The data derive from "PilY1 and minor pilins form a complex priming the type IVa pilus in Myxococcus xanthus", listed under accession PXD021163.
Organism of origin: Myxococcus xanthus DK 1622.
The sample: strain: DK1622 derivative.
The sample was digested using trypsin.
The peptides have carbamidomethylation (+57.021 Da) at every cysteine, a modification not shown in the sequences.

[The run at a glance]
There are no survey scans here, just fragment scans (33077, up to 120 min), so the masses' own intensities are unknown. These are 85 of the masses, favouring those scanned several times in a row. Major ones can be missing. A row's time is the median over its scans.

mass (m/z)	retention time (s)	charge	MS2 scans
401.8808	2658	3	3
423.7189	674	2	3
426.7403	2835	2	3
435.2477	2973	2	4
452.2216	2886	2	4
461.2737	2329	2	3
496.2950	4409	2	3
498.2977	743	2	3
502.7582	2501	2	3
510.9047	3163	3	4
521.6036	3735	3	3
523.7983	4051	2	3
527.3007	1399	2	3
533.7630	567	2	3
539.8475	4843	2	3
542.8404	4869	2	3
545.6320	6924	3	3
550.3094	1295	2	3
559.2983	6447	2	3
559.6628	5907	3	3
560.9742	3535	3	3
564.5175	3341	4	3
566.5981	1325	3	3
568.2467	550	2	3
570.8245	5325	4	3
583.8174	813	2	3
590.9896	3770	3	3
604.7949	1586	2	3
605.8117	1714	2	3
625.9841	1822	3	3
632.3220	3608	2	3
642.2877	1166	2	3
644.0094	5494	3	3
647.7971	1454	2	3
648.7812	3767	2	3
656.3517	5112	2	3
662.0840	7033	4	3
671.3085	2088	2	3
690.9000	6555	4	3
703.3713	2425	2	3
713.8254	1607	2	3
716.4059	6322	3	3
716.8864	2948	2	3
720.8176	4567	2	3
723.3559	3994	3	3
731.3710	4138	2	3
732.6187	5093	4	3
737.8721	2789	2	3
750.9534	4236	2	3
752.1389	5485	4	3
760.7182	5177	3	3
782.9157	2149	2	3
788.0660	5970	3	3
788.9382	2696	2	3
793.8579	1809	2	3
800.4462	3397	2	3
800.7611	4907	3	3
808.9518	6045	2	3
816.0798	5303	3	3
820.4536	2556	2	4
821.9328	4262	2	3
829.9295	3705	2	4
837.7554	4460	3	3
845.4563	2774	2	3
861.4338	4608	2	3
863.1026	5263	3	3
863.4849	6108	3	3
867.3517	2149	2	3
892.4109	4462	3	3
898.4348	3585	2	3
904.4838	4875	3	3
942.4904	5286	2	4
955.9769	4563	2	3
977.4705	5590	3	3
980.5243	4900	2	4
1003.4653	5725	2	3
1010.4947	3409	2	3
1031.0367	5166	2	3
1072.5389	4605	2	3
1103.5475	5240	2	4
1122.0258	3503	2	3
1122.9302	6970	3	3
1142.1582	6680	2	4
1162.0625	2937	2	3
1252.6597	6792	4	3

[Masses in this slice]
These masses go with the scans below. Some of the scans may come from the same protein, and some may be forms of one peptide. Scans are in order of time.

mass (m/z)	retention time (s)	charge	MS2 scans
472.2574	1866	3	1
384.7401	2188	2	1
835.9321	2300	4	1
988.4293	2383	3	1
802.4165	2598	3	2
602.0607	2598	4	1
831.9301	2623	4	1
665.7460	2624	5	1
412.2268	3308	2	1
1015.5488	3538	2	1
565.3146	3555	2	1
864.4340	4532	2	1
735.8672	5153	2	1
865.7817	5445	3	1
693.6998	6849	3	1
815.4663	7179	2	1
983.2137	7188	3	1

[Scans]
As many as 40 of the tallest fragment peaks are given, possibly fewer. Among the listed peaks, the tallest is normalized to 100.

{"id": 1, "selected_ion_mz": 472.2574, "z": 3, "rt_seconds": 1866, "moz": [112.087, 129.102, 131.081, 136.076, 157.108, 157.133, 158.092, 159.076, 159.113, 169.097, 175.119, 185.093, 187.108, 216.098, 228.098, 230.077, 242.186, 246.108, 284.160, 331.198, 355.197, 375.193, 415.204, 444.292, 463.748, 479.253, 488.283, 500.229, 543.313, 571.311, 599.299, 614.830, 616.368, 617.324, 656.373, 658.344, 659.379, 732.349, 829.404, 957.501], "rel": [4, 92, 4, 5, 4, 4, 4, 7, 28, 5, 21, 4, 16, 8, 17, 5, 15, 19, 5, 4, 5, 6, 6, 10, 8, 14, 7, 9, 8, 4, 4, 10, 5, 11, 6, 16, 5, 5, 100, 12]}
Rank 1: VSSALKPDELAER [confident]
From: D-3-phosphoglycerate dehydrogenase (serA, Q1CYP3)
Ions assigned: 112.087 is imm R-NH3; 131.081 is internal SA-CO; 157.108 is y1-H2O; 158.092 is y1-NH3; 159.076 is internal SA; 159.113 is a2; 169.097 is b2-H2O; 175.119 is y1; 187.108 is b2; 228.098 is internal SSA-H2O; 242.186 is internal LK; 246.108 is internal SSA; 375.193 is y3; 415.204 is y7++; 479.253 is y8++; 488.283 is y4; 571.311 is y10++; 614.830 is y11++; 617.324 is y5; 658.344 is y12++; 732.349 is y6; 829.404 is y7; 957.501 is y8

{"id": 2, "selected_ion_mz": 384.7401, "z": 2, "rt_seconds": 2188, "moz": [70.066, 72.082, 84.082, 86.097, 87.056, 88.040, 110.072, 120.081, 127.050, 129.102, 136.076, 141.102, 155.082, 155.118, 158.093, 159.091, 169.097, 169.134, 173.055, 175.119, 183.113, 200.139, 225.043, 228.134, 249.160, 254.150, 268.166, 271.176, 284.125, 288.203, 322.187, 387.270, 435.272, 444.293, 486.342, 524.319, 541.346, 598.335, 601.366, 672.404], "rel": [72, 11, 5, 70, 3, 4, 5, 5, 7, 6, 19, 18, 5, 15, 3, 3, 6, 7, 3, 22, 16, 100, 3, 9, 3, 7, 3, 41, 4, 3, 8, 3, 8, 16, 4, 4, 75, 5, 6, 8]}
Rank 1: NIPGVLR [confident]
From: D-3-phosphoglycerate dehydrogenase (serA, Q1CYP3)
Ions assigned: 70.066 is imm P; 72.082 is imm V; 86.097 is imm L/I; 87.056 is a1; 155.082 is internal PG; 158.093 is y1-NH3; 175.119 is y1; 200.139 is a2; 228.134 is b2; 254.150 is internal PGV; 268.166 is internal IPG; 271.176 is y5++; 288.203 is y2; 387.270 is y3; 444.293 is y4; 524.319 is y5-NH3; 541.346 is y5

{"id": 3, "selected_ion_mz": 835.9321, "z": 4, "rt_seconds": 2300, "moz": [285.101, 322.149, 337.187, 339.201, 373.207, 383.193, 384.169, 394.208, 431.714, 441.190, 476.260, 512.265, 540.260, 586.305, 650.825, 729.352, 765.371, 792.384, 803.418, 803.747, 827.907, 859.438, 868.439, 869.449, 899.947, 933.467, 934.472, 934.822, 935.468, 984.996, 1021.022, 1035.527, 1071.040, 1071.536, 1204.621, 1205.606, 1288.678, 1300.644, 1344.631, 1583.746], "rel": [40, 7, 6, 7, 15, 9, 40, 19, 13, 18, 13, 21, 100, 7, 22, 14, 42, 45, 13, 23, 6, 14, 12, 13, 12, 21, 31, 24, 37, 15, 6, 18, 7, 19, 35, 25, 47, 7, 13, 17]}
Rank 1: M[Oxidation]HVGVPQPAPAVATVASKPADEPSRPAATGSEAK [fairly confident]
From: Probable cation:acetate symporter ActP (MXAN_5858, Q1D028)
Ions assigned: 285.101 is b2; 337.187 is internal PAPA; 339.201 is internal APAV; 383.193 is b7++; 384.169 is b3; 394.208 is internal PQPA; 431.714 is b8++; 441.190 is b4; 476.260 is b5-CH4SO; 512.265 is a5; 540.260 is b5; 586.305 is y12++; 650.825 is y13++; 765.371 is b7; 792.384 is y16++; 803.418 is y25+++; 803.747 is y25+++ M+1; 859.438 is y27+++; 899.947 is y18++; 933.467 is b9; 934.472 is y29+++; 935.468 is y19++; 984.996 is y20++; 1021.022 is b21++; 1035.527 is y21++; 1071.040 is y22++; 1204.621 is y25++; 1288.678 is y27++; 1300.644 is y13; 1583.746 is y16

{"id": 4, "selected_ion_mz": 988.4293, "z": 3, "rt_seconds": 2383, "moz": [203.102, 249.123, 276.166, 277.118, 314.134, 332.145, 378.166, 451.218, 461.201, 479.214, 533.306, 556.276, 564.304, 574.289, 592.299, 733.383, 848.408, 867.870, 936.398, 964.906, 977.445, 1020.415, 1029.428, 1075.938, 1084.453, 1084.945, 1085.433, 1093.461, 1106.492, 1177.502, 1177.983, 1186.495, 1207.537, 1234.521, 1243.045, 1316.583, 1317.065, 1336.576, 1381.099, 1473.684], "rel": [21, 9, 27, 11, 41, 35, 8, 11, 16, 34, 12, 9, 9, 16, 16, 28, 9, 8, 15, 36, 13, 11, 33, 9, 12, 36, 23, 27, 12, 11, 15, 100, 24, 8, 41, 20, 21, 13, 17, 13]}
Rank 1: TTEFLWQEGHTCHETEEDAEKETR [confident]
From: Proline--tRNA ligase (proS, Q1CXV1)
Ions assigned: 203.102 is b2; 249.123 is internal EF-CO; 276.166 is y2; 277.118 is internal EF; 314.134 is b3-H2O; 332.145 is b3; 378.166 is internal TEF; 451.218 is a4; 461.201 is b4-H2O; 479.214 is b4; 533.306 is y4; 564.304 is a5; 574.289 is b5-H2O; 592.299 is b5; 733.383 is y6; 848.408 is y7; 867.870 is y14++; 936.398 is y15++; 964.906 is y16++; 977.445 is y8; 1020.415 is y17-H2O++; 1029.428 is y17++; 1084.453 is y18-H2O++; 1084.945 is y18-NH3++; 1093.461 is y18++; 1106.492 is y9; 1177.502 is y19-H2O++; 1177.983 is y19-NH3++; 1186.495 is y19++; 1207.537 is y10; 1234.521 is y20-NH3++; 1243.045 is y20++; 1316.583 is y21++; 1336.576 is y11; 1381.099 is y22++

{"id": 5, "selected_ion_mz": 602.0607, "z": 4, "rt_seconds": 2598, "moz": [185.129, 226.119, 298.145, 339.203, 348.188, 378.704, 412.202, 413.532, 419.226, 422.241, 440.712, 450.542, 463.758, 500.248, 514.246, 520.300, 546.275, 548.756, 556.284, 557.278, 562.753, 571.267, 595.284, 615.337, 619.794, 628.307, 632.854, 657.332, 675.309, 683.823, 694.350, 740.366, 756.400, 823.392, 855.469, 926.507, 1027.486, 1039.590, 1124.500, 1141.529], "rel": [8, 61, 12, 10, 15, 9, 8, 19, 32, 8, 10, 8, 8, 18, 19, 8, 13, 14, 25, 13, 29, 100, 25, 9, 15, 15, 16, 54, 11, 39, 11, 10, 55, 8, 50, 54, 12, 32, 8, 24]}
Rank 1: KEAEHVEGFNPQLAVVTHAGGSK [confident]
From: Proline--tRNA ligase (proS, Q1CXV1)
Ions assigned: 185.129 is internal LA; 226.119 is internal PQ; 298.145 is b5++; 339.203 is internal PQL; 348.188 is y4; 378.704 is y8++; 412.202 is b7++; 413.532 is b11+++; 419.226 is y5; 422.241 is y13+++; 440.712 is b8++; 463.758 is y10++; 514.246 is b9++; 520.300 is y11++; 556.284 is y6; 562.753 is b10-NH3++; 571.267 is b10++; 595.284 is b5; 619.794 is b11++; 632.854 is y13++; 657.332 is y7; 675.309 is b12-NH3++; 683.823 is b12++; 694.350 is b6; 740.366 is b13++; 756.400 is y8; 823.392 is b7; 855.469 is y9; 926.507 is y10; 1027.486 is b9; 1039.590 is y11; 1124.500 is b10-NH3; 1141.529 is b10

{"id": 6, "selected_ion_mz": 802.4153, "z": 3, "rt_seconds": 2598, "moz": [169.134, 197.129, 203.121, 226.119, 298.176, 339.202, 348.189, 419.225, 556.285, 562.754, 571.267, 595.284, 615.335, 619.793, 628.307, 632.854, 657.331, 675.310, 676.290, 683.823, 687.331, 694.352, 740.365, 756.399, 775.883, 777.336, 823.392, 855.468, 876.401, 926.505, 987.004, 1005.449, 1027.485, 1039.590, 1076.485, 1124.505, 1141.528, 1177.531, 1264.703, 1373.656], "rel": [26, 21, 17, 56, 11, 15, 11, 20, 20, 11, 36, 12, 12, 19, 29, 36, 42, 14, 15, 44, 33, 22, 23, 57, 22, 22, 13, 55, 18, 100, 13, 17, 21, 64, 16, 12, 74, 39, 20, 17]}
The same neutral mass as scan 5, at another charge and at about the same time. Shared peaks include scan 5's y5, y6, y7, y8, y9, y10, y11 and y13++.
Rank 1: KEAEHVEGFNPQLAVVTHAGGSK [confident]
From: Proline--tRNA ligase (proS, Q1CXV1)
Ions assigned: 226.119 is internal PQ; 339.202 is internal PQL; 348.189 is y4; 419.225 is y5; 556.285 is y6; 562.754 is b10-NH3++; 571.267 is b10++; 595.284 is b5; 619.793 is b11++; 632.854 is y13++; 657.331 is y7; 675.310 is b12-NH3++; 683.823 is b12++; 694.352 is b6; 740.365 is b13++; 756.399 is y8; 775.883 is b14++; 823.392 is b7; 855.468 is y9; 926.505 is y10; 1027.485 is b9; 1039.590 is y11; 1124.505 is b10-NH3; 1141.528 is b10; 1264.703 is y13
Probable second peptide in the scan: MVPVTAEVTGEDAER/2 at m/z 802.39, with 676.290 is y6; 777.336 is y7; 876.401 is y8; 1005.449 is y9; 1076.485 is y10; 1177.531 is y11; 1373.656 is y13

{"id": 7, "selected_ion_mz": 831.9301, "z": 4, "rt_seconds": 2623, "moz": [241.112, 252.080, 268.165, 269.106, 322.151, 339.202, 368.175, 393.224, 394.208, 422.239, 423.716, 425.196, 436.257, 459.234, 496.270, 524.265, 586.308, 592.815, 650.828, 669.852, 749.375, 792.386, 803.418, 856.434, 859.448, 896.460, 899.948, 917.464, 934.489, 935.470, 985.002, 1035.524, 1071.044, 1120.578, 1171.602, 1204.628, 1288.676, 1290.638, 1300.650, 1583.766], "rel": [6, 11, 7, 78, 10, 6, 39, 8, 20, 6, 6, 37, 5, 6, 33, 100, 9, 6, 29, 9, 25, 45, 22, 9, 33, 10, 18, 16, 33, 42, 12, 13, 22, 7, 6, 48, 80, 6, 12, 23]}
Relative to scan 3, the neutral mass is about 16.01 Da lighter. Recurring here: that scan's y20++, y21++, y22++, y25++, y25+++, y27++, y27+++ and y29+++. Moved by the same mass, divided by the ion's charge: that scan's b5 to 524.265, b7 to 749.375, b8++ to 423.716, b9 to 917.464.
Rank 1: MHVGVPQPAPAVATVASKPADEPSRPAATGSEAK [confident]
From: Probable cation:acetate symporter ActP (MXAN_5858, Q1D028)
Ions assigned: 241.112 is a2; 268.165 is internal PAV; 269.106 is b2; 339.202 is internal APAV; 368.175 is b3; 393.224 is internal HVGV; 394.208 is internal PQPA; 422.239 is internal VPQP; 423.716 is b8++; 425.196 is b4; 436.257 is internal PAPAV; 459.234 is b9++; 496.270 is a5; 524.265 is b5; 586.308 is y12++; 592.815 is b12++; 650.828 is y13++; 669.852 is b14-H2O++; 749.375 is b7; 792.386 is y16++; 803.418 is y25+++; 856.434 is y17++; 859.448 is y27+++; 899.948 is y18++; 917.464 is b9; 934.489 is y29+++; 935.470 is y19++; 985.002 is y20++; 1035.524 is y21++; 1071.044 is y22++; 1120.578 is y23++; 1171.602 is y12; 1204.628 is y25++; 1288.676 is y27++; 1300.650 is y13; 1583.766 is y16

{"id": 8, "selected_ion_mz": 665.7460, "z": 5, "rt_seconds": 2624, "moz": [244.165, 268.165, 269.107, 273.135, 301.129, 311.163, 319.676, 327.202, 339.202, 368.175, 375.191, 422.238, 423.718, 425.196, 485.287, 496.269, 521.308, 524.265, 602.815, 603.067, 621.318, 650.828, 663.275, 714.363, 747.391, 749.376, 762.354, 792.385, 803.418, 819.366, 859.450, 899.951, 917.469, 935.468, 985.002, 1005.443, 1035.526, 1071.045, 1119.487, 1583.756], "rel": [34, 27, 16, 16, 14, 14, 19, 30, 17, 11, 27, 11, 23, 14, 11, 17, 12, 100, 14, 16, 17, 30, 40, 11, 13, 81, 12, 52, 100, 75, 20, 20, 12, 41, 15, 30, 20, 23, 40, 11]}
Same neutral mass as scan 7, at another charge and at about the same time. Shared peaks include scan 7's y16++, y18++, y19++, y20++, y21++, y22++, y25+++ and y27+++.
Rank 1: MHVGVPQPAPAVATVASKPADEPSRPAATGSEAK [fairly confident]
From: Probable cation:acetate symporter ActP (MXAN_5858, Q1D028)
Ions assigned: 268.165 is internal PAV; 269.107 is b2; 311.163 is b6++; 339.202 is internal APAV; 368.175 is b3; 375.191 is b7++; 422.238 is internal VPQP; 423.718 is b8++; 425.196 is b4; 496.269 is a5; 524.265 is b5; 621.318 is b6; 650.828 is y13++; 714.363 is y22+++; 747.391 is y23+++; 749.376 is b7; 792.385 is y16++; 803.418 is y25+++; 859.450 is y27+++; 899.951 is y18++; 917.469 is b9; 935.468 is y19++; 985.002 is y20++; 1035.526 is y21++; 1071.045 is y22++; 1583.756 is y16
Probable second peptide in the scan: LVNWGVSGCDPK/2 at m/z 666.32, with 244.165 is y2; 327.202 is b3; 663.275 is y6; 819.366 is y8; 1005.443 is y9; 1119.487 is y10

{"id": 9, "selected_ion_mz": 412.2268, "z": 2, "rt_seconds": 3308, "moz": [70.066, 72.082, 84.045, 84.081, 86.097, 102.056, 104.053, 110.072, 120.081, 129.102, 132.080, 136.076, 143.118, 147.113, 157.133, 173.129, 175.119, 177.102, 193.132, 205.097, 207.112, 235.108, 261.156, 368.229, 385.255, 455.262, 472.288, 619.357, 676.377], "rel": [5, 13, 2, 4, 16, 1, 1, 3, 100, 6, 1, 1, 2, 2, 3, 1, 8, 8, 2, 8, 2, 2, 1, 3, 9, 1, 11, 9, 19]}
Rank 1: FGFSPLR [confident]
From: Probable cation:acetate symporter ActP (MXAN_5858, Q1D028)
Ions assigned: 70.066 is imm P; 86.097 is imm L/I; 120.081 is imm F; 175.119 is y1; 177.102 is a2; 205.097 is b2; 207.112 is internal FS-CO; 235.108 is internal FS; 368.229 is y3-NH3; 385.255 is y3; 455.262 is y4-NH3; 472.288 is y4; 619.357 is y5; 676.377 is y6

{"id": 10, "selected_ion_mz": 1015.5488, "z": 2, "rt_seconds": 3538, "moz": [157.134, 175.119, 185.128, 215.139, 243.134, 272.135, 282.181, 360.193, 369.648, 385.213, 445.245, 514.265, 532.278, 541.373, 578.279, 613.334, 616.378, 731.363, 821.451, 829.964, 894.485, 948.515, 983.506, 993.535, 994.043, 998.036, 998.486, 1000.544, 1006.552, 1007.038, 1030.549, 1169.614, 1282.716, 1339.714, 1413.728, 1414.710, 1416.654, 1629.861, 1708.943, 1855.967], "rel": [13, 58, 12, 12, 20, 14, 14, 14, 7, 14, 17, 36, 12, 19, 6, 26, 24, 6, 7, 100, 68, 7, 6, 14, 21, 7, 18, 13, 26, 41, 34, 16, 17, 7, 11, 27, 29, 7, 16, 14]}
Rank 1: LEEPYVIRPTSETIINR [fairly confident]
From: Proline--tRNA ligase (proS, Q1CXV1)
Ions assigned: 175.119 is y1; 215.139 is a2; 243.134 is b2; 272.135 is y2-NH3; 360.193 is internal PYV; 616.378 is y5; 731.363 is b6; 821.451 is y14-NH3++; 829.964 is y14++; 894.485 is y15++; 1000.544 is b8; 1006.552 is p-H2O++; 1007.038 is p-NH3++; 1030.549 is y9; 1169.614 is y10-NH3; 1282.716 is y11-NH3; 1414.710 is b12; 1855.967 is b16

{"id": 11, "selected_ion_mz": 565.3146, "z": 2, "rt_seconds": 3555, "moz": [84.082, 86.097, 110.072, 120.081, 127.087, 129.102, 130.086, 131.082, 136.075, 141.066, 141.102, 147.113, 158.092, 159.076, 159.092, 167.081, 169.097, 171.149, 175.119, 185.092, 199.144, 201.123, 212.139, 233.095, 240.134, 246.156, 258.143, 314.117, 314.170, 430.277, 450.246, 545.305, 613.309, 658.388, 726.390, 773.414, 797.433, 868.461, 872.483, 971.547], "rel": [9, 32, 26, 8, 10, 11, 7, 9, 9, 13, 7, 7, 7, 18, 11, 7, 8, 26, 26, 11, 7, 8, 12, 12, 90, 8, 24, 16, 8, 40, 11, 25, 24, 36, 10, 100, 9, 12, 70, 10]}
Rank 1: GTVVDIDALAR [confident]
From: D-3-phosphoglycerate dehydrogenase (serA, Q1CYP3)
Ions assigned: 86.097 is imm L/I; 131.082 is a2; 141.066 is b2-H2O; 158.092 is y1-NH3; 159.076 is b2; 171.149 is internal VV-CO; 175.119 is y1; 199.144 is internal VV; 201.123 is internal TV; 240.134 is b3-H2O; 246.156 is y2; 258.143 is b3; 314.170 is internal VVD; 430.277 is y4; 545.305 is y5; 658.388 is y6; 773.414 is y7; 872.483 is y8; 971.547 is y9

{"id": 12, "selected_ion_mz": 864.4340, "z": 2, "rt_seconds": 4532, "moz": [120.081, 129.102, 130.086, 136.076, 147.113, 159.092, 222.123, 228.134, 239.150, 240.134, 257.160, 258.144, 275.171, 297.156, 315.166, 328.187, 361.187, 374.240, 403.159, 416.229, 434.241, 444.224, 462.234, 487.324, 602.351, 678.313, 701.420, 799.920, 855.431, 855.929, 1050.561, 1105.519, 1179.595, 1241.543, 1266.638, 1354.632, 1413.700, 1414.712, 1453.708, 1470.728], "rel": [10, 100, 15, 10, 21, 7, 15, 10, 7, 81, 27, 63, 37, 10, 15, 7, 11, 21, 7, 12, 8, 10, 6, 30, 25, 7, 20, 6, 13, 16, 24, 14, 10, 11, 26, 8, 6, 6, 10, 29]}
Rank 1: EKGFSEWYVDLVQK [confident]
From: Proline--tRNA ligase (proS, Q1CXV1)
Ions assigned: 120.081 is imm F; 129.102 is y1-H2O; 130.086 is y1-NH3; 136.076 is imm Y; 147.113 is y1; 159.092 is imm W; 228.134 is internal VQ; 240.134 is b2-H2O; 257.160 is y2-H2O; 258.144 is b2; 275.171 is y2; 297.156 is b3-H2O; 315.166 is b3; 328.187 is internal VDL; 374.240 is y3; 403.159 is internal SEW; 434.241 is a4; 444.224 is b4-H2O; 462.234 is b4; 487.324 is y4; 602.351 is y5; 678.313 is b6; 701.420 is y6; 799.920 is y13++; 855.431 is p-H2O++; 855.929 is p-NH3++; 1050.561 is y8; 1179.595 is y9; 1241.543 is b10; 1266.638 is y10; 1354.632 is b11; 1413.700 is y11; 1414.712 is y11 M+1; 1453.708 is b12; 1470.728 is y12

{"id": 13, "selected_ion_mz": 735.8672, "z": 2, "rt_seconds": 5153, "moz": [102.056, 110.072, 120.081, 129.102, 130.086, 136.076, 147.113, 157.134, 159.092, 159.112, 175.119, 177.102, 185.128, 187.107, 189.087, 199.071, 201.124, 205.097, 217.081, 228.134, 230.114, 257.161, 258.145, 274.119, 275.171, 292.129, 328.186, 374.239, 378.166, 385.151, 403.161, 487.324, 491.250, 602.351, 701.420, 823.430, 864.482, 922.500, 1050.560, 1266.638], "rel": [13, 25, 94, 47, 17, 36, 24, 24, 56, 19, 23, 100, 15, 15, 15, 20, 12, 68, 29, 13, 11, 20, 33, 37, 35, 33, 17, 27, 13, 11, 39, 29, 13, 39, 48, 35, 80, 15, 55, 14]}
Relative to scan 12, this peptide measures about 257.13 Da lighter. Recurring here: that scan's y1, y2, y3, y4, y5, y6, y8 and y10. Moved by the same mass: scan 12's b4 to 205.097 (b2 here).
Rank 1: GFSEWYVDLVQK [confident]
From: Proline--tRNA ligase (proS, Q1CXV1)
Ions assigned: 102.056 is imm E; 120.081 is imm F; 129.102 is y1-H2O; 130.086 is y1-NH3; 136.076 is imm Y; 147.113 is y1; 159.092 is imm W; 177.102 is a2; 189.087 is internal SE-CO; 199.071 is internal SE-H2O; 205.097 is b2; 217.081 is internal SE; 228.134 is internal VQ; 257.161 is y2-H2O; 258.145 is y2-NH3; 274.119 is b3-H2O; 275.171 is y2; 292.129 is b3; 328.186 is internal VDL; 374.239 is y3; 378.166 is internal YVD; 403.161 is b4-H2O; 487.324 is y4; 491.250 is internal YVDL; 602.351 is y5; 701.420 is y6; 864.482 is y7; 1050.560 is y8; 1266.638 is y10

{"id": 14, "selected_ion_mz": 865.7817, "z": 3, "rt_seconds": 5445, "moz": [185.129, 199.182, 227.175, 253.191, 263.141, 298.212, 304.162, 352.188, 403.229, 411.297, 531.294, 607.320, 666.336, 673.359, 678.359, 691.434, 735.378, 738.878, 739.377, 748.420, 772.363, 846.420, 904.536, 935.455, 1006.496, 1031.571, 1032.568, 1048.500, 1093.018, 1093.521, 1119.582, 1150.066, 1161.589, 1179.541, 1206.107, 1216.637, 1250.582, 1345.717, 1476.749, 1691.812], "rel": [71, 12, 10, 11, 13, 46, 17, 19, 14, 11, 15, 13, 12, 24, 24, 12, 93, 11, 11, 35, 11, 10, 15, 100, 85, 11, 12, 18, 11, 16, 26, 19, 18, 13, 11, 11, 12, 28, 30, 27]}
Rank 1: ALLLENIHPSAGEMLAAEGFQVER [confident]
From: D-3-phosphoglycerate dehydrogenase (serA, Q1CYP3)
Ions assigned: 185.129 is b2; 199.182 is internal LL-CO; 227.175 is internal LL; 298.212 is b3; 304.162 is y2; 403.229 is y3; 411.297 is b4; 531.294 is y4; 673.359 is b13++; 678.359 is y5; 735.378 is y6; 738.878 is b14++; 739.377 is b14++ M+1; 904.536 is b8; 935.455 is y8; 1006.496 is y9; 1093.018 is y20++; 1093.521 is y20++ M+1; 1119.582 is y10; 1206.107 is y22++; 1345.717 is b13; 1476.749 is b14; 1691.812 is y16

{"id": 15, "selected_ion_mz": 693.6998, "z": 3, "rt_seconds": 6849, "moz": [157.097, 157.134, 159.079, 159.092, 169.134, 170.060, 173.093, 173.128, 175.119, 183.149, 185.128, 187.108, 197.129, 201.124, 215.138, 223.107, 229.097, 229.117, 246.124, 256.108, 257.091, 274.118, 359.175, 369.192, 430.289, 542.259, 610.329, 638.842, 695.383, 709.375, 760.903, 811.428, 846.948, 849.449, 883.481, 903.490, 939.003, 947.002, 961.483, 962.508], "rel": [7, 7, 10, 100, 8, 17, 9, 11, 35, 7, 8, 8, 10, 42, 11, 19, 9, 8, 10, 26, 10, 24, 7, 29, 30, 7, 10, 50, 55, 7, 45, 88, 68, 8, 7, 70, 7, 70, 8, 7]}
Rank 1: WSLATMIGGALGNYVDRVR [confident]
From: Lipoprotein signal peptidase (TaG, O87781)
Ions assigned: 157.134 is internal LA-CO; 159.092 is imm W; 173.093 is internal AT; 173.128 is internal SL-CO; 175.119 is y1; 185.128 is internal LA; 201.124 is internal SL; 246.124 is a2; 256.108 is b2-H2O; 274.118 is b2; 359.175 is internal MIGG; 369.192 is b3-H2O; 430.289 is y3; 610.329 is y11++; 638.842 is y12++; 695.383 is y13++; 760.903 is y14++; 811.428 is y15++; 846.948 is y16++; 903.490 is y17++; 947.002 is y18++; 961.483 is y8-NH3

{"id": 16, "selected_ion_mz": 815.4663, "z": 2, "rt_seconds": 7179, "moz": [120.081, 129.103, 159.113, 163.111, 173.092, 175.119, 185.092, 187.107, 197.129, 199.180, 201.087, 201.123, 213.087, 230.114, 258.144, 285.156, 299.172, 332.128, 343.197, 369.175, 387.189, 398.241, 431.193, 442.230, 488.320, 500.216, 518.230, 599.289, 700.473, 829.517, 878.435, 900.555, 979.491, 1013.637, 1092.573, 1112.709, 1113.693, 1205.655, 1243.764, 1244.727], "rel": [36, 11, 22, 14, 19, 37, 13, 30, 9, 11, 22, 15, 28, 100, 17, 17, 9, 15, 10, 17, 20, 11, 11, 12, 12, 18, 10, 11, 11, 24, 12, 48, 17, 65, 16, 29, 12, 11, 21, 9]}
Rank 1: SVAEMVIAEVIVLTR [confident]
From: D-3-phosphoglycerate dehydrogenase (serA, Q1CYP3)
Ions assigned: 159.113 is a2; 173.092 is internal AE-CO; 175.119 is y1; 187.107 is b2; 201.087 is internal AE; 258.144 is b3; 332.128 is internal AEM; 369.175 is b4-H2O; 387.189 is b4; 488.320 is y4; 500.216 is b5-H2O; 518.230 is b5; 599.289 is b6-H2O; 700.473 is y6; 829.517 is y7; 900.555 is y8; 1013.637 is y9; 1112.709 is y10

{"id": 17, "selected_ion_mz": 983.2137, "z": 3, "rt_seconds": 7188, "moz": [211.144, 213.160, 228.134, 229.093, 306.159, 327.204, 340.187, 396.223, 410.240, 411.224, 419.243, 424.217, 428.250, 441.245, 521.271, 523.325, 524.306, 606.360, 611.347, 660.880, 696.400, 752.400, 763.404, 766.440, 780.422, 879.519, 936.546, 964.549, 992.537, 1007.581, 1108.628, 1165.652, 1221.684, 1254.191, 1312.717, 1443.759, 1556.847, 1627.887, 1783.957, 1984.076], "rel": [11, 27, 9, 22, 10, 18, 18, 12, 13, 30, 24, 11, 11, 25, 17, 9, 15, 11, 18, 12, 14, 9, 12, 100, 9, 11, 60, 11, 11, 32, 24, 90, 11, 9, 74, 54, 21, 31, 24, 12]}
Rank 1: LVNNPLEAISLGVALMFGTAGLPHILMR [confident]
From: Probable cation:acetate symporter ActP (MXAN_5858, Q1D028)
Ions assigned: 211.144 is internal PL; 213.160 is b2; 228.134 is internal GVA; 229.093 is internal NN; 306.159 is y2; 327.204 is b3; 340.187 is internal PLE; 411.224 is internal PLEA; 419.243 is y3; 424.217 is b4-NH3; 441.245 is b4; 521.271 is b5-NH3; 524.306 is internal PLEAI; 763.404 is b7-NH3; 766.440 is y6; 780.422 is b7; 879.519 is y7; 936.546 is y8; 964.549 is b9; 992.537 is y19++; 1007.581 is y9; 1108.628 is y10; 1165.652 is y11; 1221.684 is b12; 1254.191 is y24++; 1312.717 is y12; 1443.759 is y13; 1556.847 is y14; 1627.887 is y15; 1783.957 is y17; 1984.076 is y19

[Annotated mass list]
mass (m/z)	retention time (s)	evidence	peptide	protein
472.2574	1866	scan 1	VSSALKPDELAER	serA
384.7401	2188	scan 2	NIPGVLR	serA
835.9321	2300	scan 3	M[Oxidation]HVGVPQPAPAVATVASKPADEPSRPAATGSEAK	Probable cation:acetate symporter ActP (Q1D028)
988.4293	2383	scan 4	TTEFLWQEGHTCHETEEDAEKETR	proS
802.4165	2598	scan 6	KEAEHVEGFNPQLAVVTHAGGSK	proS
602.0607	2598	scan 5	KEAEHVEGFNPQLAVVTHAGGSK	proS
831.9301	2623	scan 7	MHVGVPQPAPAVATVASKPADEPSRPAATGSEAK	Probable cation:acetate symporter ActP (Q1D028)
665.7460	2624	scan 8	MHVGVPQPAPAVATVASKPADEPSRPAATGSEAK	Probable cation:acetate symporter ActP (Q1D028)
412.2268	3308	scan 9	FGFSPLR	Probable cation:acetate symporter ActP (Q1D028)
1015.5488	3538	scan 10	LEEPYVIRPTSETIINR	proS
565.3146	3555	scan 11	GTVVDIDALAR	serA
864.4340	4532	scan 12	EKGFSEWYVDLVQK	proS
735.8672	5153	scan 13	GFSEWYVDLVQK	proS
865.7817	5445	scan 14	ALLLENIHPSAGEMLAAEGFQVER	serA
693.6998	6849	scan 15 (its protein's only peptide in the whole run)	WSLATMIGGALGNYVDRVR	TaG (rests on one peptide)
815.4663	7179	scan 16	SVAEMVIAEVIVLTR	serA
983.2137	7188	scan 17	LVNNPLEAISLGVALMFGTAGLPHILMR	Probable cation:acetate symporter ActP (Q1D028)

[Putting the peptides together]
- Scans 1, 2, 11, 14 and 16: 5 peptides of D-3-phosphoglycerate dehydrogenase (serA, Q1CYP3). These scans cover residues 22-58, 119-133, 249-259 and 355-361 of its 417 residues.
- Scans 3, 7, 8, 9 and 17: 3 peptides of Probable cation:acetate symporter ActP (MXAN_5858, Q1D028). These scans cover residues 212-218, 237-264 and 510-543 of its 544 residues.
- Scans 4, 5, 6, 10, 12 and 13: 5 peptides of Proline--tRNA ligase (proS, Q1CXV1). These scans cover residues 15-28, 83-122 and 157-180 of its 483 residues.